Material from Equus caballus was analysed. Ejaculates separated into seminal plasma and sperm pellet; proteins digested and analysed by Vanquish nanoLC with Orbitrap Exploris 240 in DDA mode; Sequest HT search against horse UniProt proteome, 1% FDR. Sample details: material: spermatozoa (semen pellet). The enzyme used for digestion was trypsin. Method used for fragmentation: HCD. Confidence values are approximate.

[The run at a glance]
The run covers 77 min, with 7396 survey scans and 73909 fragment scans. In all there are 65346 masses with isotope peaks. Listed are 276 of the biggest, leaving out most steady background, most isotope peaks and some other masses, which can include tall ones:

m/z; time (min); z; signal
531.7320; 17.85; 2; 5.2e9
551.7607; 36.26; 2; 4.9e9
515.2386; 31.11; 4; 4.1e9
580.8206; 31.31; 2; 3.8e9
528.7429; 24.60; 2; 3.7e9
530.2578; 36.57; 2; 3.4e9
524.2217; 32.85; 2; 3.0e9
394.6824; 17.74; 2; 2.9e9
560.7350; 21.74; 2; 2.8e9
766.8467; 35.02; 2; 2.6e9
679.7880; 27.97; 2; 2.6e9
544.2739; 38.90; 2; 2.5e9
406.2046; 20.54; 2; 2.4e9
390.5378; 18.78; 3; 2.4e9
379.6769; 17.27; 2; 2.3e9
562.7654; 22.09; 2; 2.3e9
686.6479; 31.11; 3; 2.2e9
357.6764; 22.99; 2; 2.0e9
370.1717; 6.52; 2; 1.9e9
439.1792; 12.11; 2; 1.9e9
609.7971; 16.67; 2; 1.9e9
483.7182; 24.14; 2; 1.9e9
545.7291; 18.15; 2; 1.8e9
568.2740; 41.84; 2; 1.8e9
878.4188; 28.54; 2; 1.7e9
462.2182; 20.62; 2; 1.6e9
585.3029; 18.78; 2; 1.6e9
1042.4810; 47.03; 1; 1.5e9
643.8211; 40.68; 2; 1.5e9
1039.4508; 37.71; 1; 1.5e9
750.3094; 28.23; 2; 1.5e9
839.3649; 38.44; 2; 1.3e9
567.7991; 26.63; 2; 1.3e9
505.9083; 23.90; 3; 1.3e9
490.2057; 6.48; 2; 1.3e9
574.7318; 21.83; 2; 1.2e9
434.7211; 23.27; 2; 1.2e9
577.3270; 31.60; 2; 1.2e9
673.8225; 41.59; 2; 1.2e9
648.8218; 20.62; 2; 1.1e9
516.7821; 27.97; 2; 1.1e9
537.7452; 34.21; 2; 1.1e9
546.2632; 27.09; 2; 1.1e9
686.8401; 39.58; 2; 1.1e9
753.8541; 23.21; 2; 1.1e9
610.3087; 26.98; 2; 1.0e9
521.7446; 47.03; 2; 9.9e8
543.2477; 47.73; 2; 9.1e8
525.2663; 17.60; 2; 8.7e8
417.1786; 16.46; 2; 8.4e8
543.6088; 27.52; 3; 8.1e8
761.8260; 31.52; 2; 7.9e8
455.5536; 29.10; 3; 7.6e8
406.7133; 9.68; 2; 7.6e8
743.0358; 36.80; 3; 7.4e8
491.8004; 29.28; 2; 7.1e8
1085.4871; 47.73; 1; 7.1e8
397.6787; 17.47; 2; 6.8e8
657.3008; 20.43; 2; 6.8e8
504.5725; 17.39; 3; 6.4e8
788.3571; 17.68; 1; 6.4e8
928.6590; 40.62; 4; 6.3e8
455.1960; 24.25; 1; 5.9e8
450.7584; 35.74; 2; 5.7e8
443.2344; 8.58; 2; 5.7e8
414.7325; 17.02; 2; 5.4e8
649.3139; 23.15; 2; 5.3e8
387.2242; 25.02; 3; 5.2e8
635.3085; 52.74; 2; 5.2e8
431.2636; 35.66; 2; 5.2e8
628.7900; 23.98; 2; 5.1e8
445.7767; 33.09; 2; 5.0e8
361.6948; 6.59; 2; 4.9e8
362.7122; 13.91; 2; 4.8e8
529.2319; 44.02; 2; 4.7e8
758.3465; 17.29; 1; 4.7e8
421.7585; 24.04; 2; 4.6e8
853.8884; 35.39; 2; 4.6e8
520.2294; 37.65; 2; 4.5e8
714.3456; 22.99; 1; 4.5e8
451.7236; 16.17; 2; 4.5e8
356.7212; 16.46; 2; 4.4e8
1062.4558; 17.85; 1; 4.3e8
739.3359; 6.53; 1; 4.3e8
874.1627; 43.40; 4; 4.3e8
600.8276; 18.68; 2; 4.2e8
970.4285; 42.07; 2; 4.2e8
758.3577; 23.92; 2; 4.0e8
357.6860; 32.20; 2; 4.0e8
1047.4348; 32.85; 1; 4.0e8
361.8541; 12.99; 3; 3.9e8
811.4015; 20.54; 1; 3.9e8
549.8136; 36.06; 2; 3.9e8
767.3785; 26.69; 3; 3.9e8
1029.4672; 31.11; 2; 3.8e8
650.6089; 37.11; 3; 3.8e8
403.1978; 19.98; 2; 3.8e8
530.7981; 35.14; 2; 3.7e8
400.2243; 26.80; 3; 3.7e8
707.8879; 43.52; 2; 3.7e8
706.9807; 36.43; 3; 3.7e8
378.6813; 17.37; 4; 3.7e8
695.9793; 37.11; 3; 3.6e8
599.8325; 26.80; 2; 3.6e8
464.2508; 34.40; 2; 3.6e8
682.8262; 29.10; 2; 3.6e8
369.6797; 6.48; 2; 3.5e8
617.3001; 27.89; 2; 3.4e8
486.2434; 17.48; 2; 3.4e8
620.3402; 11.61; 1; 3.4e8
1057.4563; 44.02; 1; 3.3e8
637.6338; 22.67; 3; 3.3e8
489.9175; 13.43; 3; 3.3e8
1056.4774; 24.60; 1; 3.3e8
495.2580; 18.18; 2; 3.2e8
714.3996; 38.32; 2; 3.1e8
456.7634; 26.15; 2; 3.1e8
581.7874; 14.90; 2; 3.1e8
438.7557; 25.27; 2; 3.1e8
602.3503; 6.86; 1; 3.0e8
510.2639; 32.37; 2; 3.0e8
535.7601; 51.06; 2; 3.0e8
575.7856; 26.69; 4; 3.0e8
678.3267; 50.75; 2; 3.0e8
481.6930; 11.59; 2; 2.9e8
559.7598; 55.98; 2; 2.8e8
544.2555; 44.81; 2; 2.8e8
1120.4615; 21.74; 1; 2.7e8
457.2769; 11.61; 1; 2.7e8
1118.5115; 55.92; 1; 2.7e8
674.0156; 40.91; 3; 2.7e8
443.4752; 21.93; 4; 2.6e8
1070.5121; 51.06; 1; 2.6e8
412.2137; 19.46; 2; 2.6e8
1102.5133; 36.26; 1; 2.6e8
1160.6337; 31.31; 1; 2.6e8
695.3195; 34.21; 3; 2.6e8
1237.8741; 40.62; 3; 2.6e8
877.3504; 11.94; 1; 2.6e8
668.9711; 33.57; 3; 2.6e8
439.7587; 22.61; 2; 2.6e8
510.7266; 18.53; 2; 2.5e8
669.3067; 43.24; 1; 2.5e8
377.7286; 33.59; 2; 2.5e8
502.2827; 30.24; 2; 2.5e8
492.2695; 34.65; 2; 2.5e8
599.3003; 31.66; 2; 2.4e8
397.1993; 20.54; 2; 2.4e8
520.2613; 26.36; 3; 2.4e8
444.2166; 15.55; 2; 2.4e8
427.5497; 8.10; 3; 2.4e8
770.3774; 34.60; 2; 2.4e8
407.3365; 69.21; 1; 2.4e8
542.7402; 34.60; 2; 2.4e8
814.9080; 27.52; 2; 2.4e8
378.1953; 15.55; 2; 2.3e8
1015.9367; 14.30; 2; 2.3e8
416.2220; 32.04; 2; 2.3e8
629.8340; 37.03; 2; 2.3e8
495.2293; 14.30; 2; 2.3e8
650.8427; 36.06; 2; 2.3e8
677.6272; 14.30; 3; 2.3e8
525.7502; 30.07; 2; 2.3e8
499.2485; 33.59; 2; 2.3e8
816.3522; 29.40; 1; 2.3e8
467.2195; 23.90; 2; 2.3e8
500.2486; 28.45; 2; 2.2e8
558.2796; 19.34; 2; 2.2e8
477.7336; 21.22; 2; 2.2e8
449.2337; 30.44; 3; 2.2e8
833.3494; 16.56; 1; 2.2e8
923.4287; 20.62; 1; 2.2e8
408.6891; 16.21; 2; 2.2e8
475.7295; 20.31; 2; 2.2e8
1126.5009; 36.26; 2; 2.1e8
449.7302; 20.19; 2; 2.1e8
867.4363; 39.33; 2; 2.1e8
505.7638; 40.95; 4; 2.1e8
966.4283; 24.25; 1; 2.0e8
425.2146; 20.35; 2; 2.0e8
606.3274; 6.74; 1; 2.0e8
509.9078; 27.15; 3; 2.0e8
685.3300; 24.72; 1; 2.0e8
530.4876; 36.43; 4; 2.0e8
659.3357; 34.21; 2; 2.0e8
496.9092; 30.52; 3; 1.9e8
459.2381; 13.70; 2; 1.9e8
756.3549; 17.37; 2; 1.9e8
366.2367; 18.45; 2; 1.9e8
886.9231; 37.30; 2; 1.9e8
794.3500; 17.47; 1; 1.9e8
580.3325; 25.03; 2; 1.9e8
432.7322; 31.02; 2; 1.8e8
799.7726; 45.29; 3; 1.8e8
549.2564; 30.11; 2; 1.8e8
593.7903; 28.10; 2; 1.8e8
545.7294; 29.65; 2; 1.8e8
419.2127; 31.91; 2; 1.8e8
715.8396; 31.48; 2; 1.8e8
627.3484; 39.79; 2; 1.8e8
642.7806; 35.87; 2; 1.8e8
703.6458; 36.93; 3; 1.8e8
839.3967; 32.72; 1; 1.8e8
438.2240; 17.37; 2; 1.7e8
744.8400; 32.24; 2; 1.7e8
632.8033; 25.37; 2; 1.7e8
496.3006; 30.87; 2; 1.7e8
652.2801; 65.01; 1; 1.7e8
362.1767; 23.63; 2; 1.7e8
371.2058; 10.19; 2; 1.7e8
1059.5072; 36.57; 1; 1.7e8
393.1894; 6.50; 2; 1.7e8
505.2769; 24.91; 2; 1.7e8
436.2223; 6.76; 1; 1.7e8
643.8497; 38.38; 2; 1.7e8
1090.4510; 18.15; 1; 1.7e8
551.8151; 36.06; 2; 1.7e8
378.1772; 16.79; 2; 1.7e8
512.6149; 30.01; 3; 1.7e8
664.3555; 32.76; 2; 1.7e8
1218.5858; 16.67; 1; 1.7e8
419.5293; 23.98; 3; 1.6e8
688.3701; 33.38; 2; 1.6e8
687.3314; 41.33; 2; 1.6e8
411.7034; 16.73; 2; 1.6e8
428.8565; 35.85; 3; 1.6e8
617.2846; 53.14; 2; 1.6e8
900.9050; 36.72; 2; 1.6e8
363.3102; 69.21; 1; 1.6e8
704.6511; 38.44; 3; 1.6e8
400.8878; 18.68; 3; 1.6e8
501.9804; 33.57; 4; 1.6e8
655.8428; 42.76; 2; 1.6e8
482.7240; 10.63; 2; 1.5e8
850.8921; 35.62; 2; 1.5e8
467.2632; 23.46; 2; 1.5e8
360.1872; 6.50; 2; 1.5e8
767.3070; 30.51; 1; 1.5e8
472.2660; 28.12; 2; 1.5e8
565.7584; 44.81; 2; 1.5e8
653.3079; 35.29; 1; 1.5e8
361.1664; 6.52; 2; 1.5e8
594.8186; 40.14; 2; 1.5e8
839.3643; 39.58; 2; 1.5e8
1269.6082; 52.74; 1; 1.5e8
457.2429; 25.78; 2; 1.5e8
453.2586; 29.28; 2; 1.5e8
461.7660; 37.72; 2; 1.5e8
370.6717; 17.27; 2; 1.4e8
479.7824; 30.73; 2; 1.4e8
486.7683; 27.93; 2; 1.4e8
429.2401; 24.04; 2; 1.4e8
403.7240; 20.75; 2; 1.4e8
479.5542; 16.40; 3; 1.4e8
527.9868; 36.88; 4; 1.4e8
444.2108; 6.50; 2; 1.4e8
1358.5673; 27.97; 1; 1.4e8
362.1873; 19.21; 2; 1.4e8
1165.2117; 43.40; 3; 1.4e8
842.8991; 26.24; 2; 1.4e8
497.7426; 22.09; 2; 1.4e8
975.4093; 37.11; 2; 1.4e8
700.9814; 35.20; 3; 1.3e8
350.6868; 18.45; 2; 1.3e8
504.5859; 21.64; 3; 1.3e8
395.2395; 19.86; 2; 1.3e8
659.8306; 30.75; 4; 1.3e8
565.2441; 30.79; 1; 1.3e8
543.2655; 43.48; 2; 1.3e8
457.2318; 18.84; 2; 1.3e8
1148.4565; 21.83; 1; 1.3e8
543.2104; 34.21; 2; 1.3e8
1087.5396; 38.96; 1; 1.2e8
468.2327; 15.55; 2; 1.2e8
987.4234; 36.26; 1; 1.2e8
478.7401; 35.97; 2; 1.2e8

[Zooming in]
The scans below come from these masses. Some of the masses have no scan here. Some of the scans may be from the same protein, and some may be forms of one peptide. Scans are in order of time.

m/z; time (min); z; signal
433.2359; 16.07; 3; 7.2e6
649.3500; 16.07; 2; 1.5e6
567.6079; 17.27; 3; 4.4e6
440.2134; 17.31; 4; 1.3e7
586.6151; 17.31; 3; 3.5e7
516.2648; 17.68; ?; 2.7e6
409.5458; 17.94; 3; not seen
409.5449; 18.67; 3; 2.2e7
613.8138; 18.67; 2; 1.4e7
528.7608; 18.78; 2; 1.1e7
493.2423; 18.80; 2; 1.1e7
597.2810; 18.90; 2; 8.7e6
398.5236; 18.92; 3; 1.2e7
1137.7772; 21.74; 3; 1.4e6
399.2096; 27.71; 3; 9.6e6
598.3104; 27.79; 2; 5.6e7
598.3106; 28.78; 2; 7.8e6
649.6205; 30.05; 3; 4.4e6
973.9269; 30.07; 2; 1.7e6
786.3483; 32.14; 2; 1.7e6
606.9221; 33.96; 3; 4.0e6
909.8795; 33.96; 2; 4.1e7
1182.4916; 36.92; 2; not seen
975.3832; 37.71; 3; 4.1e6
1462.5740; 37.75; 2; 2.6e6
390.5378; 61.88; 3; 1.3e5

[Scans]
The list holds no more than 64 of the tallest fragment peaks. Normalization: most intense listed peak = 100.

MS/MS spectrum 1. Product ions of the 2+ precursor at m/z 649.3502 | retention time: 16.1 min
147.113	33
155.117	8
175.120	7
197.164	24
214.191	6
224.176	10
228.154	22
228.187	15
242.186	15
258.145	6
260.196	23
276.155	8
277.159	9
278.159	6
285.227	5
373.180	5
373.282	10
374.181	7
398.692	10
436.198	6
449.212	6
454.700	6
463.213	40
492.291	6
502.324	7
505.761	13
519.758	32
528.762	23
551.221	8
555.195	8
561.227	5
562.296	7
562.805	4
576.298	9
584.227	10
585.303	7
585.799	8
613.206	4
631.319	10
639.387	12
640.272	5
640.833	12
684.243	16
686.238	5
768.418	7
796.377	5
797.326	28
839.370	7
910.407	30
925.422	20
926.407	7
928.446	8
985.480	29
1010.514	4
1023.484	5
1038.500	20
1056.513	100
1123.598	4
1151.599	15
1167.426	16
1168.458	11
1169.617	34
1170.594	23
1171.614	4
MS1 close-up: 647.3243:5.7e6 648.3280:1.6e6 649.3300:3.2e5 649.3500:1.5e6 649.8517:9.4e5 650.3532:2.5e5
Hits:
- KIAGC[Carbamidomethyl]EHELLK 99%
From: Cysteine-rich secretory protein 3 (CRISP3, O19010)
Peak identities:
- y1, 147.113
- a2, 214.191
- b2-18, 224.176
- b2, 242.186
- y2, 260.196
- a3, 285.227
- y3, 373.282
- b7^2, 398.692
- b8-17^2, 454.700
- b8^2, 463.213
- y4, 502.324
- b9^2, 519.758
- y9^2, 528.762
- b10^2, 576.298
- y10^2, 585.303
- y5, 639.387
- precursor-17^2, 640.833
- y6, 768.418
- b7, 796.377
- b8, 925.422
- y7, 928.446
- y8, 985.480
- a9, 1010.514
- b9, 1038.500
- y9, 1056.513
- a10, 1123.598
- b10, 1151.599

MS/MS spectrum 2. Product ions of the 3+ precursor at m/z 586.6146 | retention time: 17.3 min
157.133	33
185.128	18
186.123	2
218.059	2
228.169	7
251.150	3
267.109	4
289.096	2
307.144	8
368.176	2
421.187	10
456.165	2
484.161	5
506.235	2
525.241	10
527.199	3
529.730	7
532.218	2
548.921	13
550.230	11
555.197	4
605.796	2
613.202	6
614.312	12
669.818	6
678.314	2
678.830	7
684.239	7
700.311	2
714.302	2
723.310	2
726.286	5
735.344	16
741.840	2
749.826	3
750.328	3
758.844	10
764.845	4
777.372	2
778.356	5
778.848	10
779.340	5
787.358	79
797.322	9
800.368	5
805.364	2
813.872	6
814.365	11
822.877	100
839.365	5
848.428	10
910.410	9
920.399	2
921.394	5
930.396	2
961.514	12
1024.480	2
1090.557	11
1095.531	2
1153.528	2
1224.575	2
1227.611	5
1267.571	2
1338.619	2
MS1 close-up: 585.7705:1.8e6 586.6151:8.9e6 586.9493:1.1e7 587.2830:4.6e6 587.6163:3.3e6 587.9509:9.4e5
Hits:
- IAGC[Carbamidomethyl]EHELLK[Carbamidomethyl]ENC[Carbamidomethyl]K 90%
From: Cysteine-rich secretory protein 3 (CRISP3, O19010)
Peak identities:
- a2, 157.133
- b2, 185.128
- int. GC[Carbamidomethyl], 218.059
- int. EH, 267.109
- int. AGC[Carbamidomethyl], 289.096
- y2, 307.144
- y5^2, 368.176
- y3, 421.187
- int. GC[Carbamidomethyl]EH, 484.161
- y11^3, 506.235
- y12^3, 525.241
- y4-18, 532.218
- y13^3, 548.921
- y4, 550.230
- y9-17^2, 605.796
- y9^2, 614.312
- y10^2, 678.830
- y5, 735.344
- y11-17^2, 750.328
- y11^2, 758.844
- y12-18^2, 778.356
- y12-17^2, 778.848
- y12^2, 787.358
- b7, 797.322
- y13-18^2, 813.872
- y13-17^2, 814.365
- y13^2, 822.877
- y6, 848.428
- b8, 910.410
- y7, 961.514
- y8, 1090.557
- y9, 1227.611

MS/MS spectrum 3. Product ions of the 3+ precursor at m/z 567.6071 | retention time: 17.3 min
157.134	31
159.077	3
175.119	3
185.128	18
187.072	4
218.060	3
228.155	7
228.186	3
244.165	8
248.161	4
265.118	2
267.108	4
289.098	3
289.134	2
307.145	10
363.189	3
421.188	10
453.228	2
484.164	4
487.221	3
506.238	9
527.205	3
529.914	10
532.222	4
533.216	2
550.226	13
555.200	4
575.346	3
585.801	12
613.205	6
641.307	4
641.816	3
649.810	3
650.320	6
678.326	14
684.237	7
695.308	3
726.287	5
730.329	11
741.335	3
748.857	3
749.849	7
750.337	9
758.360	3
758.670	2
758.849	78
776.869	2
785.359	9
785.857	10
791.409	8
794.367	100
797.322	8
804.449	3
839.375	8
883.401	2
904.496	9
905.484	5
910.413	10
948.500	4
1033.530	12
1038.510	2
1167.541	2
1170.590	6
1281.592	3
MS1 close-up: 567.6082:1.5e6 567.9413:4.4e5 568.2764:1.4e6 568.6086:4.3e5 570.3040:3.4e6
Relative to scan 2, this peptide measures about 57.02 Da lighter. The peaks in common include scan 2's b2, b7, b8, y2, y3 and y4. Moved by the same mass: that scan's y5 to 678.326, y6 to 791.409, y7 to 904.496, y8 to 1033.530, y9 to 1170.590.
Hits:
- IAGC[Carbamidomethyl]EHELLKENC[Carbamidomethyl]K 99%
From: Cysteine-rich secretory protein 3 (CRISP3, O19010)
Peak identities:
- a2, 157.134
- b2, 185.128
- int. GC[Carbamidomethyl], 218.060
- y4-17^2, 267.108
- int. AGC[Carbamidomethyl], 289.098
- y2-18, 289.134
- y2, 307.145
- y3, 421.188
- int. GC[Carbamidomethyl]EH, 484.164
- y12^3, 506.238
- y13^3, 529.914
- y4-18, 532.222
- y4, 550.226
- y9^2, 585.801
- y10-18^2, 641.307
- y10-17^2, 641.816
- y10^2, 650.320
- y5, 678.326
- y11^2, 730.329
- y12-18^2, 749.849
- y12-17^2, 750.337
- y12^2, 758.849
- y13-18^2, 785.359
- y13-17^2, 785.857
- y6, 791.409
- y13^2, 794.367
- b7, 797.322
- y7, 904.496
- b8, 910.413
- y8, 1033.530
- y9, 1170.590

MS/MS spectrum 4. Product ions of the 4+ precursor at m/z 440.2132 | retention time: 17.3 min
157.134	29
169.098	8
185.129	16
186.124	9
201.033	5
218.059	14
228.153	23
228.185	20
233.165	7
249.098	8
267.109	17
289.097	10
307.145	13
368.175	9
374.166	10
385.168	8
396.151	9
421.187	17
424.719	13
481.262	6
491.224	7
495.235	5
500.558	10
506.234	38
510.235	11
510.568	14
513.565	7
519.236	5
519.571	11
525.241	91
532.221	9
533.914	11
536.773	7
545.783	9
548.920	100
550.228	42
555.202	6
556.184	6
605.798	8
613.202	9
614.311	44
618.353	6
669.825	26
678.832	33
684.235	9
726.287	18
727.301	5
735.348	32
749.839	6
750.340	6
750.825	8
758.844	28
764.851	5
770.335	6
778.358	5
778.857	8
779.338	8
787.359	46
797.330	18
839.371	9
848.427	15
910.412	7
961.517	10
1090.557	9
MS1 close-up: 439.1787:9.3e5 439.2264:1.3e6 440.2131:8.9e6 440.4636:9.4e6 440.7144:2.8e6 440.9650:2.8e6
Same neutral mass as scan 2, in a different charge state and at about the same time. Recurring here: scan 2's y8, y9^2, y10^2, y11^2, y11^3, y12^2, y12^3 and y13^3.
Hits:
- IAGC[Carbamidomethyl]EHELLK[Carbamidomethyl]ENC[Carbamidomethyl]K 90%
From: Cysteine-rich secretory protein 3 (CRISP3, O19010)
Peak identities:
- a2, 157.134
- b2, 185.129
- int. GC[Carbamidomethyl], 218.059
- y4-17^2, 267.109
- int. AGC[Carbamidomethyl], 289.097
- y2, 307.145
- y5^2, 368.175
- int. EHE, 396.151
- y3, 421.187
- y6^2, 424.719
- y7^2, 481.262
- y11^3, 506.234
- y12^3, 525.241
- y4-18, 532.221
- y8-18^2, 536.773
- y8^2, 545.783
- y13^3, 548.920
- y4, 550.228
- int. C[Carbamidomethyl]EHE, 556.184
- y9-17^2, 605.798
- y9^2, 614.311
- y10-18^2, 669.825
- y10^2, 678.832
- y5, 735.348
- y11-18^2, 749.839
- y11-17^2, 750.340
- y11^2, 758.844
- y12-18^2, 778.358
- y12-17^2, 778.857
- y12^2, 787.359
- b7, 797.330
- y6, 848.427
- b8, 910.412
- y7, 961.517
- y8, 1090.557

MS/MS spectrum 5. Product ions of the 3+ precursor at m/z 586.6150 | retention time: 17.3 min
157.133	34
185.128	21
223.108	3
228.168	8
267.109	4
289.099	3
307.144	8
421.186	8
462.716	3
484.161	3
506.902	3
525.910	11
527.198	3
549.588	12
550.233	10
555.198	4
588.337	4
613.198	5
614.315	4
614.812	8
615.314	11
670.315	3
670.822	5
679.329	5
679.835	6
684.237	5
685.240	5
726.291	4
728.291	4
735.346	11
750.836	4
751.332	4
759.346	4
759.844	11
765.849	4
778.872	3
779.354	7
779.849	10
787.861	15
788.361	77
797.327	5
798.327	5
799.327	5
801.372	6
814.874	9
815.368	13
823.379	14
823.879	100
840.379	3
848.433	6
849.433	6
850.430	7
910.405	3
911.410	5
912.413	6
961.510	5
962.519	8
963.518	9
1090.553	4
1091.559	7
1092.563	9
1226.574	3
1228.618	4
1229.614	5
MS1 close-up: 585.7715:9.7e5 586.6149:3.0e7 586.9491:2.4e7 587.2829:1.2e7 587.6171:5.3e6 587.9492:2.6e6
The same neutral mass as scan 4, in a different charge state and at about the same time. Shared peaks include that scan's y2, y3, y4, y5, y6, y7, y8 and y9^2.
Hits:
- IAGC[Carbamidomethyl]EHELLK[Carbamidomethyl]ENC[Carbamidomethyl]K 90%
From: Cysteine-rich secretory protein 3 (CRISP3, O19010)
Peak identities:
- a2, 157.133
- b2, 185.128
- y4-17^2, 267.109
- int. AGC[Carbamidomethyl], 289.099
- y2, 307.144
- y3, 421.186
- int. GC[Carbamidomethyl]EH, 484.161
- y4, 550.233
- y9^2, 614.315
- y10-17^2, 670.315
- y5, 735.346
- b7, 797.327
- y6, 848.433
- y6+i, 849.433
- y6+2i, 850.430
- b8, 910.405
- y7, 961.510
- y8, 1090.553

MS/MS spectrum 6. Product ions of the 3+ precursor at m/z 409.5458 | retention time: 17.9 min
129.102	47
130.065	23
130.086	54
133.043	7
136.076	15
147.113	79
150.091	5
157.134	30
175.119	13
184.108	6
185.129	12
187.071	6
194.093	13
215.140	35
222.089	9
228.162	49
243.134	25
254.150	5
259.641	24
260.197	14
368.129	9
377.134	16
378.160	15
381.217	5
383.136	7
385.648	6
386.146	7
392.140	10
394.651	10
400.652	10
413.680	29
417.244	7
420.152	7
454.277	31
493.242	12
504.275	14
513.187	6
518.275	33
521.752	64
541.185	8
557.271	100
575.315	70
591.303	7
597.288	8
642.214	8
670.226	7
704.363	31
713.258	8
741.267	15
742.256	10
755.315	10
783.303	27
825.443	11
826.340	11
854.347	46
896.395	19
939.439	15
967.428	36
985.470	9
Hits:
- IAGC[Carbamidomethyl]EH[Carbamidomethyl]ELLK 45%
- IAGC[Carbamidomethyl]E[Carbamidomethyl]HELLK 15%
- IAGC[Carbamidomethyl]EHE[Carbamidomethyl]LLK 15%
- something else 25%
From: Cysteine-rich secretory protein 3 (CRISP3, O19010), if the peptide is right
Peak identities (first sequence):
- y1-18, 129.102
- y1-17, 130.086
- immonium C(cam), 133.043
- y1, 147.113
- a2, 157.134
- b2, 185.129
- y2, 260.197
- y7^2, 493.242
- y8^2, 521.752
- int. GC[Carbamidomethyl]EH[Carbamidomethyl], 541.185
- y9^2, 557.271
- y6, 825.443
- b7, 854.347
- a8, 939.439
- b8, 967.428
- y7, 985.470

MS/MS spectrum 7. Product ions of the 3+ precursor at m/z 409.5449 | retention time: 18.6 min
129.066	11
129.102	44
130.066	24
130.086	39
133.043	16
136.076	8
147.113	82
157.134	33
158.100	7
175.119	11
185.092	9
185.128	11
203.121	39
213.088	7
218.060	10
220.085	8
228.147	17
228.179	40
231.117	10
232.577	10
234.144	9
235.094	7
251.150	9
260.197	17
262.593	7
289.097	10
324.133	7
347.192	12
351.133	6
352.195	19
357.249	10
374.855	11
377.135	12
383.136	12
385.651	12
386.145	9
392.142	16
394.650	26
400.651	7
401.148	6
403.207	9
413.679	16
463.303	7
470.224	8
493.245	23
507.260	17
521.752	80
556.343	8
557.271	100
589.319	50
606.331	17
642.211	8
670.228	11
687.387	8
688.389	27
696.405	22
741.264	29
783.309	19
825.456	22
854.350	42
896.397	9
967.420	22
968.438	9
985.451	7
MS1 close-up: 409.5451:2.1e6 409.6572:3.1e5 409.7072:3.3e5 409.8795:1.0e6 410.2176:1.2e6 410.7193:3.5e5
Relative to scan 1, this peptide measures about 71.07 Da lighter. The peaks in common include scan 1's y1 and y2. Moved by the same mass: scan 1's b8 to 854.350 (b7 here).
Hits:
- IAGC[Carbamidomethyl]EH[Carbamidomethyl]ELLK 55%
- IAGC[Carbamidomethyl]EHE[Carbamidomethyl]LLK 20%
- something else 25%
From: Cysteine-rich secretory protein 3 (CRISP3, O19010), if the peptide is right
Peak identities (first sequence):
- int. AG, 129.066
- y1-18, 129.102
- y1-17, 130.086
- immonium C(cam), 133.043
- y1, 147.113
- a2, 157.134
- b2, 185.128
- int. GC[Carbamidomethyl], 218.060
- y2, 260.197
- int. AGC[Carbamidomethyl], 289.097
- int. EH[Carbamidomethyl], 324.133
- y7^2, 493.245
- y8^2, 521.752
- y9^2, 557.271
- y5, 696.405
- b7, 854.350

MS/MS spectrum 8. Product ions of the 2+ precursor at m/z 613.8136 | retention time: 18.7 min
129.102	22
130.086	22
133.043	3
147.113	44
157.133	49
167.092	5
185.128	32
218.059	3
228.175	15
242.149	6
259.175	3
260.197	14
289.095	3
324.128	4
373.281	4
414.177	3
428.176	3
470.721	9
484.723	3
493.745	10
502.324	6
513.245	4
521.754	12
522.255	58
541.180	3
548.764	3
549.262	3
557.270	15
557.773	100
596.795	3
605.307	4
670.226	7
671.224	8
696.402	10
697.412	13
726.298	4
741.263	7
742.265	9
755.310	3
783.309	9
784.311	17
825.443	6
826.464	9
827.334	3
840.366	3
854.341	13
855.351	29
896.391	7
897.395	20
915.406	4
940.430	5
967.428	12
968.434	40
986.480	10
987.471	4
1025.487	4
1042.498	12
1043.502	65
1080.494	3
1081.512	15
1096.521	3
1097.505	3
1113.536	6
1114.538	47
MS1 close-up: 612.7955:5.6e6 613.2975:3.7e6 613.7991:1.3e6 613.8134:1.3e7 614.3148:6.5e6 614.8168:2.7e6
Relative to scan 1, the neutral mass is about 71.07 Da lighter. Recurring here: scan 1's y1, y2, y3 and y4. Moved by the same mass: scan 1's b8 to 854.341 (b7 here), b9 to 967.428 (b8 here).
Hits:
- IAGC[Carbamidomethyl]EH[Carbamidomethyl]ELLK 75%
- something else 25%
From: Cysteine-rich secretory protein 3 (CRISP3, O19010), if the peptide is right
Peak identities:
- y1-18, 129.102
- y1-17, 130.086
- immonium C(cam), 133.043
- y1, 147.113
- a2, 157.133
- b2, 185.128
- b3, 242.149
- y2, 260.197
- int. AGC[Carbamidomethyl], 289.095
- y3, 373.281
- y7-17^2, 484.723
- y4, 502.324
- y8^2, 521.754
- int. GC[Carbamidomethyl]EH[Carbamidomethyl], 541.180
- y9^2, 557.270
- y5, 696.402
- y6, 825.443
- b7, 854.341
- b8, 967.428
- y8, 1042.498
- y9, 1113.536

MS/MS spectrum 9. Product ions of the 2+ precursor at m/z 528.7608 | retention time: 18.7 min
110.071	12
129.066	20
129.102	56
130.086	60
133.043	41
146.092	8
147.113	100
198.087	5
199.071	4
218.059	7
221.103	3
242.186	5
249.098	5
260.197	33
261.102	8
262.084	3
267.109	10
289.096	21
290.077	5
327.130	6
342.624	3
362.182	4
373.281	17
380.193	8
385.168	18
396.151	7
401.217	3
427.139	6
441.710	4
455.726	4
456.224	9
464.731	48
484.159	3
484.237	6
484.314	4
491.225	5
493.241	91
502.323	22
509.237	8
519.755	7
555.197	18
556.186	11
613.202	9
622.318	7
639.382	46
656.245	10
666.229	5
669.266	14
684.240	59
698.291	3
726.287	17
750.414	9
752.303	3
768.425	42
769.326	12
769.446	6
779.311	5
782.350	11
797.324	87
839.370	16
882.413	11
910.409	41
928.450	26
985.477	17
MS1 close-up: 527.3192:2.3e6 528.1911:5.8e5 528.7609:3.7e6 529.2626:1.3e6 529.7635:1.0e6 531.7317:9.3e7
Against scan 1, this peptide measures about 241.18 Da lighter. Shared peaks include that scan's y1, y2, y3, y4, y5, y6, y7 and y8. Moved by the same mass, divided by the ion's charge: scan 1's b7 to 555.197 (b5 here), b8 to 684.240 (b6 here), b8^2 to 342.624 (b6^2 here), b9 to 797.324 (b7 here), b10 to 910.409 (b8 here).
Hits:
- AGC[Carbamidomethyl]EHELLK 99%
From: Cysteine-rich secretory protein 3 (CRISP3, O19010)
Peak identities:
- immonium H, 110.071
- b2, 129.066
- y1-18, 129.102
- y1-17, 130.086
- immonium C(cam), 133.043
- y1, 147.113
- int. GC[Carbamidomethyl], 218.059
- y2-18, 242.186
- int. EH-18, 249.098
- y2, 260.197
- a3, 261.102
- int. EH, 267.109
- b3, 289.096
- b6^2, 342.624
- int. HEL-18, 362.182
- y3, 373.281
- int. HEL, 380.193
- int. EHE, 396.151
- int. C[Carbamidomethyl]EH, 427.139
- y7-18^2, 455.726
- y7^2, 464.731
- int. GC[Carbamidomethyl]EH, 484.159
- y8-18^2, 484.237
- y4-18, 484.314
- y8^2, 493.241
- y4, 502.323
- int. EHEL, 509.237
- precursor-18^2, 519.755
- b5, 555.197
- y5, 639.382
- a6, 656.245
- b6-18, 666.229
- b6, 684.240
- y6-18, 750.414
- y6, 768.425
- a7, 769.326
- b7-18, 779.311
- b7, 797.324
- a8, 882.413
- b8, 910.409
- y7, 928.450
- y8, 985.477

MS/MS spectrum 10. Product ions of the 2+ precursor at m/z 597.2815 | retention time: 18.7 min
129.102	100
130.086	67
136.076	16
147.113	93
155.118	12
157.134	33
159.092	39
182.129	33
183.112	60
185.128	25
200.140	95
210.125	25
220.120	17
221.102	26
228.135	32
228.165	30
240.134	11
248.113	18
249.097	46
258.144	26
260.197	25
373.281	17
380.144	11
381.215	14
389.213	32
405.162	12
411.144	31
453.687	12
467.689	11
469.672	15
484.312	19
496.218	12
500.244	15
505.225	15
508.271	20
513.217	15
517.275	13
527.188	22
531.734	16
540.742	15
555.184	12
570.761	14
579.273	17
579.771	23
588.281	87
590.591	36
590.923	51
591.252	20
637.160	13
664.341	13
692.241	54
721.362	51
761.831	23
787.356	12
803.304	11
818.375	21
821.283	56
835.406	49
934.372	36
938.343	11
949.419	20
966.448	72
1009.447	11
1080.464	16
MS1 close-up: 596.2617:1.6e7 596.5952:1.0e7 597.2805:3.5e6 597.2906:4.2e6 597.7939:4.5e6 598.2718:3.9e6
Against scan 1, this peptide measures about 104.14 Da lighter. Shared peaks include that scan's y1, y2 and y3. Moved by the same mass, divided by the ion's charge: that scan's b7 to 692.241 (b6 here), b8 to 821.283 (b7 here), b8^2 to 411.144 (b7^2 here), b9 to 934.372 (b8 here), b9^2 to 467.689 (b8^2 here).
Hits:
- IAGC[Carbamidomethyl]EHELLK with an aluminium ion in place of three protons (+23.958 Da) (unlocalised) 90%
From: Cysteine-rich secretory protein 3 (CRISP3, O19010)
Peak identities:
- y1-18, 129.102
- y1-17, 130.086
- y1, 147.113
- a2, 157.134
- b2, 185.128
- y2, 260.197
- y3, 373.281
- b7^2, 411.144
- b8^2, 467.689
- y4-18, 484.312
- y8-18^2, 496.218
- y8^2, 505.225
- a5, 527.188
- y9-18^2, 531.734
- y9^2, 540.742
- b5, 555.184
- precursor-18^2, 588.281
- b6, 692.241
- b7, 821.283
- b8, 934.372
- y8, 1009.447
- y9, 1080.464

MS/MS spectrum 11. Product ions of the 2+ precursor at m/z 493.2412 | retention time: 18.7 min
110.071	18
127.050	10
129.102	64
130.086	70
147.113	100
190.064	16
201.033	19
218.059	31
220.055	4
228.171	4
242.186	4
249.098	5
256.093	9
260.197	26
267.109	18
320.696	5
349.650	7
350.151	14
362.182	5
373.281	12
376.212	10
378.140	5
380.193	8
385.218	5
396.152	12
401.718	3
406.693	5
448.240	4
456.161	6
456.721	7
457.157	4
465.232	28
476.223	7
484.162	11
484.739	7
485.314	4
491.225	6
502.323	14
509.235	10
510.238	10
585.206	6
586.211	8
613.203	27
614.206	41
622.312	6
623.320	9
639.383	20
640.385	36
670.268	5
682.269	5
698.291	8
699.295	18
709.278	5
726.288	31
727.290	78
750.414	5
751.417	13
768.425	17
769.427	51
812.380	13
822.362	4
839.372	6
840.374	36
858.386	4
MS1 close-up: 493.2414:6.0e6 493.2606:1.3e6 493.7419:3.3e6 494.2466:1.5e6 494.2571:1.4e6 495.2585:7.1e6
Relative to scan 9, this peptide measures about 71.04 Da lighter. The two peak together, so the shorter may have broken off the longer in the ion source. The peaks in common include scan 9's y1, y2, y3, y4, y5 and y6. Moved by the same mass: scan 9's b3 to 218.059 (b2 here), b5 to 484.162 (b4 here), b6 to 613.203 (b5 here), b7 to 726.288 (b6 here), b8 to 839.372 (b7 here).
Hits:
- GC[Carbamidomethyl]EHELLK 99%
From: Cysteine-rich secretory protein 3 (CRISP3, O19010)
Peak identities:
- immonium H, 110.071
- y1-18, 129.102
- y1-17, 130.086
- y1, 147.113
- a2, 190.064
- b2, 218.059
- y2-18, 242.186
- y2, 260.197
- int. HEL-18, 362.182
- y3, 373.281
- int. EHE-18, 378.140
- int. HEL, 380.193
- int. EHE, 396.152
- b4, 484.162
- y4, 502.323
- int. EHEL, 509.235
- a5, 585.206
- b5, 613.203
- y5, 639.383
- a6, 698.291
- b6, 726.288
- y6-18, 750.414
- y6, 768.425
- b7, 839.372

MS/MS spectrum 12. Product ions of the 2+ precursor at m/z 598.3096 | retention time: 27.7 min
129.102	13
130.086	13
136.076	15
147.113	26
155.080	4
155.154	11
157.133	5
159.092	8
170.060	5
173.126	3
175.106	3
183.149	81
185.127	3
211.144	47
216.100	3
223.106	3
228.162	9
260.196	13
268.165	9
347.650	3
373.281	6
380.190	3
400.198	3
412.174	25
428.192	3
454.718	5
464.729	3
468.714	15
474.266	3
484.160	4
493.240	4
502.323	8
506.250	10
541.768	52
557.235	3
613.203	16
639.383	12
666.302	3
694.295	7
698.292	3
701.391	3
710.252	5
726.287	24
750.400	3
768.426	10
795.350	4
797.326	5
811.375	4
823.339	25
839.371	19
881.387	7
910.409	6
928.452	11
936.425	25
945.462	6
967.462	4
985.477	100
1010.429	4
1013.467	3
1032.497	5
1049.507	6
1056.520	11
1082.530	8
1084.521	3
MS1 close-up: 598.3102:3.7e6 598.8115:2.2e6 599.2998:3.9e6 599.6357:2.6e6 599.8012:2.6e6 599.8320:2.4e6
Hits: no peptide assigned

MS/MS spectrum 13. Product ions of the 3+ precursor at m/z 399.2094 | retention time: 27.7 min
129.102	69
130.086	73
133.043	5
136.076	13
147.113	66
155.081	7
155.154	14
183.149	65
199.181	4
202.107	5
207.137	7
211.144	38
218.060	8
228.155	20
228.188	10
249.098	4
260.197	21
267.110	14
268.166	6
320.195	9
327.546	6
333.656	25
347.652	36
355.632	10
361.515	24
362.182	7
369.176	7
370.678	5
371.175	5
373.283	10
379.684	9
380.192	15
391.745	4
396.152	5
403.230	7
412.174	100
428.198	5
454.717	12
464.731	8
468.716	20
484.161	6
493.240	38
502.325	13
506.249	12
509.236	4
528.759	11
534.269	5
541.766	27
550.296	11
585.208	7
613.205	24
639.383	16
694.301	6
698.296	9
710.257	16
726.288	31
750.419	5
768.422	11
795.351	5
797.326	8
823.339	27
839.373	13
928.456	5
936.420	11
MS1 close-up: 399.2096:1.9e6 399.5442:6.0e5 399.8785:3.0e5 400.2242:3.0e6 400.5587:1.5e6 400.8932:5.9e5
Against scan 10, the neutral mass is about 2.06 Da heavier. Recurring here: scan 10's y1, y2 and y3. Moved by the same mass, divided by the ion's charge: that scan's b6 to 694.301, b7 to 823.339, b7^2 to 412.174, b8 to 936.420, b8^2 to 468.716.
Hits:
- [Delta:H(2)C(2)]-IAGC[Carbamidomethyl]EHELLK 80%
- something else 20%
From: Cysteine-rich secretory protein 3 (CRISP3, O19010), if the peptide is right
Peak identities:
- y1-18, 129.102
- y1-17, 130.086
- immonium C(cam), 133.043
- y1, 147.113
- a2, 183.149
- b2, 211.144
- int. GC[Carbamidomethyl], 218.060
- int. EH-18, 249.098
- y2, 260.197
- int. EH, 267.110
- b3, 268.166
- y5^2, 320.195
- b6^2, 347.652
- int. HEL-18, 362.182
- y3, 373.283
- int. HEL, 380.192
- int. EHE, 396.152
- b7^2, 412.174
- b4, 428.198
- y7^2, 464.731
- b8^2, 468.716
- int. GC[Carbamidomethyl]EH, 484.161
- y8^2, 493.240
- y4, 502.325
- int. EHEL, 509.236
- y9^2, 528.759
- y5, 639.383
- b6, 694.301
- y6-18, 750.419
- y6, 768.422
- b7, 823.339
- y7, 928.456
- b8, 936.420

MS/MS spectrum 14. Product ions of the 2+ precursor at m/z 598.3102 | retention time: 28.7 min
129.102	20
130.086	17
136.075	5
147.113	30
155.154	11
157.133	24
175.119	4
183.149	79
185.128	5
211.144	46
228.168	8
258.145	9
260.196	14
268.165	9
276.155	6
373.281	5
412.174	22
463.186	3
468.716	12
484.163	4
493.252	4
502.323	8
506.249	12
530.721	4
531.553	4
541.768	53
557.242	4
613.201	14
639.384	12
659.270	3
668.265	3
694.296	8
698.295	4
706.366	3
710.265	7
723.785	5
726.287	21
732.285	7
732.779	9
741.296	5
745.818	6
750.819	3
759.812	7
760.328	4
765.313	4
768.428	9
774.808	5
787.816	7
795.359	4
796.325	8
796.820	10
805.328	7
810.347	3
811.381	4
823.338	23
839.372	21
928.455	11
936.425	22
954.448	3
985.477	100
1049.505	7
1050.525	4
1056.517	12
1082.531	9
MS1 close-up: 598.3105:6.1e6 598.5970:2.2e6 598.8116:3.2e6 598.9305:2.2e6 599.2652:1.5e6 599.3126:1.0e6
Hits: no confident match

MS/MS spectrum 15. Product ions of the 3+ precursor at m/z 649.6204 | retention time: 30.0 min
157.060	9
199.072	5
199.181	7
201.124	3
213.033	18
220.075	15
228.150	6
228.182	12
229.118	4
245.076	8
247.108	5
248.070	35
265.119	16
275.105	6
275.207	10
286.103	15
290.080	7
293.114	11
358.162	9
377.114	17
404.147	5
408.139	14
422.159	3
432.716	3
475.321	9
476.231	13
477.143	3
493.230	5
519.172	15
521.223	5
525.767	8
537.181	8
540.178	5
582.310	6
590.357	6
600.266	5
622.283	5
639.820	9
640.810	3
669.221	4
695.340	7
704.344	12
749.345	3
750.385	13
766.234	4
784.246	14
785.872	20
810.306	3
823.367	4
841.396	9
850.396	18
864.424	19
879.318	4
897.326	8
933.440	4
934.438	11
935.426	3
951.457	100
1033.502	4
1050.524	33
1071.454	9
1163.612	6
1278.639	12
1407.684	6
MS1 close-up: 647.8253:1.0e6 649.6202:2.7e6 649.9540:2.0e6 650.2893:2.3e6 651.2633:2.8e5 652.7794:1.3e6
Hits:
- SC[Carbamidomethyl]EYEDLVSNC[Carbamidomethyl]DSLKK 99%
From: Cysteine-rich secretory protein 3 (CRISP3, O19010)
Peak identities:
- int. SL, 201.124
- a2, 220.075
- int. DL, 229.118
- int. ED, 245.076
- b2, 248.070
- int. EY-28, 265.119
- int. EY-18, 275.105
- y2, 275.207
- int. C[Carbamidomethyl]E, 290.080
- int. EY, 293.114
- int. EDL, 358.162
- b3, 377.114
- int. EYE-18, 404.147
- int. YED, 408.139
- int. EYE, 422.159
- y7^2, 432.716
- y4, 475.321
- y8^2, 476.231
- int. SNC[Carbamidomethyl]D, 477.143
- int. YEDL, 521.223
- y9^2, 525.767
- int. EYED, 537.181
- b4, 540.178
- y10^2, 582.310
- y5, 590.357
- y11^2, 639.820
- b5, 669.221
- y12-18^2, 695.340
- y12^2, 704.344
- y6, 750.385
- b6-18, 766.234
- b6, 784.246
- y13^2, 785.872
- y14-18^2, 841.396
- y14^2, 850.396
- y7, 864.424
- b7-18, 879.318
- b7, 897.326
- y8-18, 933.440
- y8-17, 934.438
- y8, 951.457
- y9-17, 1033.502
- y9, 1050.524
- y10, 1163.612
- y11, 1278.639
- y12, 1407.684

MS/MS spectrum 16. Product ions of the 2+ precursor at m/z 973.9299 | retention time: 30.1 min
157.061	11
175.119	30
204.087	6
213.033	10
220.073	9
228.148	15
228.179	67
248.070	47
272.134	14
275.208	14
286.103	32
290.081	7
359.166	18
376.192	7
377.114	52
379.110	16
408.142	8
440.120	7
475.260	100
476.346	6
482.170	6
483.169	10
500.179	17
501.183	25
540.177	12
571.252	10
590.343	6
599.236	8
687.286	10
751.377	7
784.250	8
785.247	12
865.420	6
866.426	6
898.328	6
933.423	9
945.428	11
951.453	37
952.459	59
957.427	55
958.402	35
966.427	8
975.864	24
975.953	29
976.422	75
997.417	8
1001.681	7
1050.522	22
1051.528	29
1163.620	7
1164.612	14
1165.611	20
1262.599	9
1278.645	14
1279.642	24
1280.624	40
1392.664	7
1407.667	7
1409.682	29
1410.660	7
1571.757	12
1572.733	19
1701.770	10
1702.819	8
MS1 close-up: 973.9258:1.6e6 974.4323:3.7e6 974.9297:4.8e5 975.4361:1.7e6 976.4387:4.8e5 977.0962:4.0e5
Same neutral mass as scan 15, in a different charge state and at about the same time. Shared peaks include that scan's b6, y2, y5, y8, y9, y10, y11 and y12.
Hits:
- SC[Carbamidomethyl]EYEDLVSNC[Carbamidomethyl]DSLKK 99%
From: Cysteine-rich secretory protein 3 (CRISP3, O19010)
Peak identities:
- a2, 220.073
- b2, 248.070
- y2, 275.208
- b3, 377.114
- b4, 540.177
- y5, 590.343
- b6, 784.250
- y8, 951.453
- y9, 1050.522
- y10, 1163.620
- y11, 1278.645
- y12, 1407.667

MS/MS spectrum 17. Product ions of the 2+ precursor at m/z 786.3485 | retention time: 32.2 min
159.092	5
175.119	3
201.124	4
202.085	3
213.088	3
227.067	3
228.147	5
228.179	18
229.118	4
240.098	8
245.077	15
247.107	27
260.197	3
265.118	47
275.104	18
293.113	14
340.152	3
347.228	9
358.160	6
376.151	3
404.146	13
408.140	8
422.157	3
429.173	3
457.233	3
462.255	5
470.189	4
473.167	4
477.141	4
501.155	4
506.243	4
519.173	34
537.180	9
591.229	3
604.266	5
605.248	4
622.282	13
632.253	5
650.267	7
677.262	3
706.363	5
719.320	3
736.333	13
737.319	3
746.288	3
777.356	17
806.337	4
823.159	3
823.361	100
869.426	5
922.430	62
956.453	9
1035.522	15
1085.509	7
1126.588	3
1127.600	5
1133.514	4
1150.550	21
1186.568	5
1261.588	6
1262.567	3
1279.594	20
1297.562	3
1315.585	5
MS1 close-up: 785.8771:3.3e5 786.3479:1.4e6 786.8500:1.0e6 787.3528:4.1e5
Hits:
- EYEDLVSNC[Carbamidomethyl]DSLK 99%
From: Cysteine-rich secretory protein 3 (CRISP3, O19010)
Peak identities:
- int. SL, 201.124
- int. ED-18, 227.067
- int. DL, 229.118
- int. ED, 245.077
- y2, 260.197
- a2, 265.118
- b2-18, 275.104
- b2, 293.113
- int. EDL-18, 340.152
- y3, 347.228
- int. EDL, 358.160
- b3-18, 404.146
- int. YED, 408.140
- b3, 422.157
- int. EDLV, 457.233
- y4, 462.255
- int. SNC[Carbamidomethyl]D, 477.141
- b4-18, 519.173
- b4, 537.180
- y5-18, 604.266
- y5-17, 605.248
- y5, 622.282
- b5-18, 632.253
- b5, 650.267
- y6, 736.333
- precursor-18^2, 777.356
- y7-17, 806.337
- y7, 823.361
- y8, 922.430
- y9, 1035.522
- y10-17, 1133.514
- y10, 1150.550
- y11-18, 1261.588
- y11-17, 1262.567
- y11, 1279.594

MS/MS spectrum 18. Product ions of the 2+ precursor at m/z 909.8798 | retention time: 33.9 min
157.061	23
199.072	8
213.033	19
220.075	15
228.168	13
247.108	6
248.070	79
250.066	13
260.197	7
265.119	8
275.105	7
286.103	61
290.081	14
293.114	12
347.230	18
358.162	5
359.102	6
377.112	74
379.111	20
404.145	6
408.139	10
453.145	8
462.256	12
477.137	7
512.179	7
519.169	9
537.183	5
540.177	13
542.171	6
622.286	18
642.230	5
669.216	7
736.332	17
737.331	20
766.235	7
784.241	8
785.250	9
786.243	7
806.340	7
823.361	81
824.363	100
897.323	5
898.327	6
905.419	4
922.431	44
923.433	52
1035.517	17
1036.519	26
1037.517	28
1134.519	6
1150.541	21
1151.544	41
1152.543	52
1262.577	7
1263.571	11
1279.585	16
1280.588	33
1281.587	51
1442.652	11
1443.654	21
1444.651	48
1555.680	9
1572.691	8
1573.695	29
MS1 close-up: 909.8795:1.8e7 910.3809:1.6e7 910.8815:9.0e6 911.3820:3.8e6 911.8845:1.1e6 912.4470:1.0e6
Relative to scan 15, the neutral mass is about 128.09 Da lighter. Shared peaks include that scan's b2, b3, b4, b5, b6 and b7. Moved by the same mass: that scan's y4 to 347.230 (y3 here), y5 to 462.256 (y4 here), y6 to 622.286 (y5 here), y7 to 736.332 (y6 here), y8 to 823.361 (y7 here).
Hits:
- SC[Carbamidomethyl]EYEDLVSNC[Carbamidomethyl]DSLK 99%
From: Cysteine-rich secretory protein 3 (CRISP3, O19010)
Peak identities:
- a2, 220.075
- b2, 248.070
- y2, 260.197
- y3, 347.230
- int. EDL, 358.162
- b3-18, 359.102
- b3, 377.112
- int. YED, 408.139
- int. C[Carbamidomethyl]EY, 453.145
- y4, 462.256
- int. SNC[Carbamidomethyl]D, 477.137
- a4, 512.179
- int. EYED, 537.183
- b4, 540.177
- y5, 622.286
- b5, 669.216
- y6, 736.332
- b6-18, 766.235
- b6, 784.241
- y7-17, 806.340
- y7, 823.361
- b7, 897.323
- b7+i, 898.327
- y8, 922.431
- y9, 1035.517
- y10, 1150.541
- y11, 1279.585
- y12, 1442.652

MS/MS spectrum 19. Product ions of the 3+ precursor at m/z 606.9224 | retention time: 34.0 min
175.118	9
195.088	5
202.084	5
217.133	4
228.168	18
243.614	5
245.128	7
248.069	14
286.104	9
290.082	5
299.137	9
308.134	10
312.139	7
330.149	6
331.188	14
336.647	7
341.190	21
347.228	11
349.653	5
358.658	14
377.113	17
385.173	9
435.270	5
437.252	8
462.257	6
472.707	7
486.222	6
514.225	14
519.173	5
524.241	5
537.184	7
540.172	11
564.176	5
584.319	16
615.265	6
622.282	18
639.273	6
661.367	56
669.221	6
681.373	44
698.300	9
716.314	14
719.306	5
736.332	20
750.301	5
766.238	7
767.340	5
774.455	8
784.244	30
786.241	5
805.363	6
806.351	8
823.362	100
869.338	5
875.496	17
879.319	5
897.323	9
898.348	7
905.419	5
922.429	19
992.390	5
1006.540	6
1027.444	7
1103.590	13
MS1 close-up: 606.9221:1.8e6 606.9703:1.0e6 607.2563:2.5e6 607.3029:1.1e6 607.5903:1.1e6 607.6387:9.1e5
The same neutral mass as scan 18, at another charge and at about the same time. Recurring here: scan 18's b6, b7, y3, y4, y5, y6, y7 and y8.
Hits:
- SC[Carbamidomethyl]EYEDLVSNC[Carbamidomethyl]DSLK 99%
From: Cysteine-rich secretory protein 3 (CRISP3, O19010)
Peak identities:
- b2, 248.069
- y3, 347.228
- b3, 377.113
- y4, 462.257
- int. EYED, 537.184
- b4, 540.172
- y5, 622.282
- b5, 669.221
- y6-17, 719.306
- y6, 736.332
- b6-18, 766.238
- b6, 784.244
- y7-18, 805.363
- y7, 823.362
- a7, 869.338
- b7-18, 879.319
- b7, 897.323
- y8-17, 905.419
- y8, 922.429

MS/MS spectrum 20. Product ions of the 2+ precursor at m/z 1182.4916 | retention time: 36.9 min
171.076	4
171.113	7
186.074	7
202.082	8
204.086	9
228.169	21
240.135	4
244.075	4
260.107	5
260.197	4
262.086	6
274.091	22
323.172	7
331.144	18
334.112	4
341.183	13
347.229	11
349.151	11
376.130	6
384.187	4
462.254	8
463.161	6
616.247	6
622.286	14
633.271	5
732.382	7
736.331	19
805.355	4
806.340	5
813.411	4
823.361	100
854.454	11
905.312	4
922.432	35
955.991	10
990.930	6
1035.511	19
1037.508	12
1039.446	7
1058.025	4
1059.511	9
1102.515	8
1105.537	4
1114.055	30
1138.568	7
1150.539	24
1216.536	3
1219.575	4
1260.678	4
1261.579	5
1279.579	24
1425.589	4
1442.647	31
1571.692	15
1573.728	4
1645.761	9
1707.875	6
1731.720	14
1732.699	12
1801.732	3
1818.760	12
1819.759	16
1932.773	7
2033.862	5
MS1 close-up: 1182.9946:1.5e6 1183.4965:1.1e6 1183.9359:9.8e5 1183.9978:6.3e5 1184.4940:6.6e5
Relative to scan 19, this peptide measures about 545.22 Da heavier. The peaks in common include that scan's y3, y4, y5, y6, y7 and y8.
Hits:
- GLC[Carbamidomethyl]TNSC[Carbamidomethyl]EYEDLVSNC[Carbamidomethyl]DSLK 99%
From: Cysteine-rich secretory protein 3 (CRISP3, O19010)
Peak identities:
- b2, 171.113
- int. NS, 202.082
- int. C[Carbamidomethyl]T-18, 244.075
- y2, 260.197
- int. C[Carbamidomethyl]T, 262.086
- b3, 331.144
- y3, 347.229
- int. C[Carbamidomethyl]TN, 376.130
- y4, 462.254
- int. C[Carbamidomethyl]TNS, 463.161
- b6-17, 616.247
- y5, 622.286
- b6, 633.271
- y6, 736.331
- y7-18, 805.355
- y7-17, 806.340
- y7, 823.361
- b8-17, 905.312
- y8, 922.432
- y9, 1035.511
- y10, 1150.539
- y11-18, 1261.579
- y11, 1279.579
- y12, 1442.647
- y13, 1571.692
- y14, 1731.720
- y15-17, 1801.732
- y15, 1818.760
- y15+i, 1819.759
- y16, 1932.773
- y17, 2033.862

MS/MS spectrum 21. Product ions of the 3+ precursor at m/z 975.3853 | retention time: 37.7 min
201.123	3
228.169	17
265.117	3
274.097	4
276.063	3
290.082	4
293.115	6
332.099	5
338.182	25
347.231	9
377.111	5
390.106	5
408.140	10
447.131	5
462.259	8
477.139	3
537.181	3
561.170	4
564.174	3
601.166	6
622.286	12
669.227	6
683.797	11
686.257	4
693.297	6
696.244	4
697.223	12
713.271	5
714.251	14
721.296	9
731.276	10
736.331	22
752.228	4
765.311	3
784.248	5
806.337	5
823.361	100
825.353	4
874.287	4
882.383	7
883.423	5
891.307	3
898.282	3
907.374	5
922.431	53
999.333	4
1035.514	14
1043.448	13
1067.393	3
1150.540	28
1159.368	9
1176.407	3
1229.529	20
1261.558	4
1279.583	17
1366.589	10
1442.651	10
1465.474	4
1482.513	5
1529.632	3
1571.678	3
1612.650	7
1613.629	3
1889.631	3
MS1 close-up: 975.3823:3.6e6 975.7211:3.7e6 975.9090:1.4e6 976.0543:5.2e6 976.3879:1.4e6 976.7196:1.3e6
Compared with scan 20, the neutral mass is about 560.17 Da heavier. The peaks in common include that scan's y6, y7, y8, y9, y10, y11, y12 and y13. Moved by the same mass: that scan's b2 to 731.276 (b7 here), b3 to 891.307 (b8 here).
Hits:
- GNC[Carbamidomethyl]DNGLC[Carbamidomethyl]TNSC[Carbamidomethyl]EYEDLVSNC[Carbamidomethyl]DSLK 99%
From: Cysteine-rich secretory protein 3 (CRISP3, O19010)
Peak identities:
- int. SL, 201.123
- int. EY-28, 265.117
- int. C[Carbamidomethyl]D, 276.063
- int. C[Carbamidomethyl]E, 290.082
- int. EY, 293.115
- b3, 332.099
- y3, 347.231
- int. SC[Carbamidomethyl]E, 377.111
- int. NC[Carbamidomethyl]D, 390.106
- int. YED, 408.140
- b4, 447.131
- y4, 462.259
- int. SNC[Carbamidomethyl]D, 477.139
- int. EYED, 537.181
- b5, 561.170
- b6-17, 601.166
- y5, 622.286
- b7-18, 713.271
- b7-17, 714.251
- b7, 731.276
- y6, 736.331
- y7-17, 806.337
- y7, 823.361
- b8-17, 874.287
- b8, 891.307
- y8, 922.431
- y9, 1035.514
- y10, 1150.540
- b11-17, 1176.407
- y11-18, 1261.558
- y11, 1279.583
- y12, 1442.651
- b13-17, 1465.474
- b13, 1482.513
- y13, 1571.678
- b16, 1889.631

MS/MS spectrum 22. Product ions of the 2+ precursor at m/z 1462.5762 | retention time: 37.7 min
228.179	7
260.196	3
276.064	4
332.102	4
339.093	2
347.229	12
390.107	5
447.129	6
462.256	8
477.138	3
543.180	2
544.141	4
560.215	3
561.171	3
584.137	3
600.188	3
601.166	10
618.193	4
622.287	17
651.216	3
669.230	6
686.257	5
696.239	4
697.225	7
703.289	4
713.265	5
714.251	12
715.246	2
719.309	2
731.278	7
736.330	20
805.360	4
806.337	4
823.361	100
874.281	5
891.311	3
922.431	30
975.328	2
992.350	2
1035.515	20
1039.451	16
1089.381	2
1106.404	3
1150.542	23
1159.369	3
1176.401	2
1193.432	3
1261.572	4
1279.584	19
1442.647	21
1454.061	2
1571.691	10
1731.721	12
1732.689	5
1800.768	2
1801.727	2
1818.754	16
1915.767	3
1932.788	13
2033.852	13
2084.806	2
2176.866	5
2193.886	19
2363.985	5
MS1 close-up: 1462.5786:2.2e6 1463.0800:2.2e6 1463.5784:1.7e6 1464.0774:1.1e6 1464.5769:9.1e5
The same neutral mass as scan 21, at another charge and at about the same time. Shared peaks include scan 21's y6, y7, y8, y9, y10, y11, y12 and y13.
Hits:
- GNC[Carbamidomethyl]DNGLC[Carbamidomethyl]TNSC[Carbamidomethyl]EYEDLVSNC[Carbamidomethyl]DSLK 99%
From: Cysteine-rich secretory protein 3 (CRISP3, O19010)
Peak identities:
- y2, 260.196
- int. C[Carbamidomethyl]D, 276.064
- b3, 332.102
- y3, 347.229
- int. NC[Carbamidomethyl]D, 390.107
- b4, 447.129
- y4, 462.256
- int. SNC[Carbamidomethyl]D, 477.138
- b5-17, 544.141
- b5, 561.171
- b6-18, 600.188
- b6-17, 601.166
- b6, 618.193
- y5, 622.287
- b7-18, 713.265
- b7-17, 714.251
- y6-17, 719.309
- b7, 731.278
- y6, 736.330
- y7-17, 806.337
- y7, 823.361
- b8-17, 874.281
- b8, 891.311
- y8, 922.431
- b9-17, 975.328
- b9, 992.350
- y9, 1035.515
- b10-17, 1089.381
- b10, 1106.404
- y10, 1150.542
- b11-17, 1176.401
- b11, 1193.432
- y11-18, 1261.572
- y11, 1279.584
- y12, 1442.647
- precursor-17^2, 1454.061
- y13, 1571.691
- y14, 1731.721
- y15-17, 1801.727
- y15, 1818.754
- y16-17, 1915.767
- y16, 1932.788
- y17, 2033.852
- y18-17, 2176.866
- y18, 2193.886
- y20, 2363.985

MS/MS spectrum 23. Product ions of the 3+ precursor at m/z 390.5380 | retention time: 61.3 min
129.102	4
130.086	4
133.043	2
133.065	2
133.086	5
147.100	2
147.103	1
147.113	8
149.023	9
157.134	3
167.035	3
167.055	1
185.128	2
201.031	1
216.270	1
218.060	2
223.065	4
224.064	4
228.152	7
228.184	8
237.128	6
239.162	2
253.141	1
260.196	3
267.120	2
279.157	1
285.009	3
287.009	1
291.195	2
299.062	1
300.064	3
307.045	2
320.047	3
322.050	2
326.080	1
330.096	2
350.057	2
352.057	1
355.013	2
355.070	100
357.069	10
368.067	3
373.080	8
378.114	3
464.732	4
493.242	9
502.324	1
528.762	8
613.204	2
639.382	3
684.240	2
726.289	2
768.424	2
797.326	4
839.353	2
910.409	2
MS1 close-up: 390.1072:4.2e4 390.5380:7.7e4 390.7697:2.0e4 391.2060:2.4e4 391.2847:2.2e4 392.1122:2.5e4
Relative to scan 10, this peptide measures about 23.96 Da lighter. Shared peaks include scan 10's b2, y1 and y2. Moved by the same mass, divided by the ion's charge: scan 10's b7 to 797.326, b8 to 910.409, y8^2 to 493.242, y9^2 to 528.762.
Hits:
- IAGC[Carbamidomethyl]EHELLK 99%
From: Cysteine-rich secretory protein 3 (CRISP3, O19010)
Peak identities:
- y1-18, 129.102
- y1-17, 130.086
- immonium C(cam), 133.043
- y1, 147.113
- a2, 157.134
- b2, 185.128
- y2, 260.196
- y7^2, 464.732
- y8^2, 493.242
- y4, 502.324
- y9^2, 528.762
- y5, 639.382
- y6, 768.424
- b7, 797.326
- b8, 910.409

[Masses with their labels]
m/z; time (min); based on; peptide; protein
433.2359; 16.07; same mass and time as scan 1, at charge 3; KIAGC[Carbamidomethyl]EHELLK; CRISP3
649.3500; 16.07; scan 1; KIAGC[Carbamidomethyl]EHELLK; CRISP3
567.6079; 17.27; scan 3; IAGC[Carbamidomethyl]EHELLKENC[Carbamidomethyl]K; CRISP3
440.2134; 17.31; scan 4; IAGC[Carbamidomethyl]EHELLK[Carbamidomethyl]ENC[Carbamidomethyl]K; CRISP3
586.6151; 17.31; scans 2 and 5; IAGC[Carbamidomethyl]EHELLK[Carbamidomethyl]ENC[Carbamidomethyl]K; CRISP3
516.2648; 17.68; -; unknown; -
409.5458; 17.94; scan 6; IAGC[Carbamidomethyl]EH[Carbamidomethyl]ELLK (only a guess); CRISP3, if the peptide is right
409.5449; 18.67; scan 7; IAGC[Carbamidomethyl]EH[Carbamidomethyl]ELLK (uncertain); CRISP3, if the peptide is right
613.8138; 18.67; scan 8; IAGC[Carbamidomethyl]EH[Carbamidomethyl]ELLK (uncertain); CRISP3, if the peptide is right
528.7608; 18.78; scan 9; AGC[Carbamidomethyl]EHELLK; CRISP3
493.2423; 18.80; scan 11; GC[Carbamidomethyl]EHELLK; CRISP3
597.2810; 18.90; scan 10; IAGC[Carbamidomethyl]EHELLK and an aluminium ion in place of three protons (+23.958 Da), position not fixed by the fragments; CRISP3
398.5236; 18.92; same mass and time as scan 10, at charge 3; IAGC[Carbamidomethyl]EHELLK, carrying an aluminium ion in place of three protons (+23.958 Da) at an undetermined site; CRISP3
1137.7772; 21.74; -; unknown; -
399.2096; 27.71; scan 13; [Delta:H(2)C(2)]-IAGC[Carbamidomethyl]EHELLK (uncertain); CRISP3, if the peptide is right
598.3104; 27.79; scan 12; unknown; -
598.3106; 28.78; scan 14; unknown; -
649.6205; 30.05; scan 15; SC[Carbamidomethyl]EYEDLVSNC[Carbamidomethyl]DSLKK; CRISP3
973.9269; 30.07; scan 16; SC[Carbamidomethyl]EYEDLVSNC[Carbamidomethyl]DSLKK; CRISP3
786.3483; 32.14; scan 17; EYEDLVSNC[Carbamidomethyl]DSLK; CRISP3
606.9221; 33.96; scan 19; SC[Carbamidomethyl]EYEDLVSNC[Carbamidomethyl]DSLK; CRISP3
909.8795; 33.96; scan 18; SC[Carbamidomethyl]EYEDLVSNC[Carbamidomethyl]DSLK; CRISP3
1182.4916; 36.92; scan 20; GLC[Carbamidomethyl]TNSC[Carbamidomethyl]EYEDLVSNC[Carbamidomethyl]DSLK; CRISP3
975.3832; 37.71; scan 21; GNC[Carbamidomethyl]DNGLC[Carbamidomethyl]TNSC[Carbamidomethyl]EYEDLVSNC[Carbamidomethyl]DSLK; CRISP3
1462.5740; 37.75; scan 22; GNC[Carbamidomethyl]DNGLC[Carbamidomethyl]TNSC[Carbamidomethyl]EYEDLVSNC[Carbamidomethyl]DSLK; CRISP3
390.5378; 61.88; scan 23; IAGC[Carbamidomethyl]EHELLK; CRISP3

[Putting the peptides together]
- Scans 1, 2, 3, 4, 5, 9, 10, 11, 15, 16, 17, 18, 19, 20, 21, 22 and 23: 10 peptides of Cysteine-rich secretory protein 3 (CRISP3, O19010). These scans cover residues 196-235 of its 245 residues. Scans 6, 7, 8 and 13 may belong here too.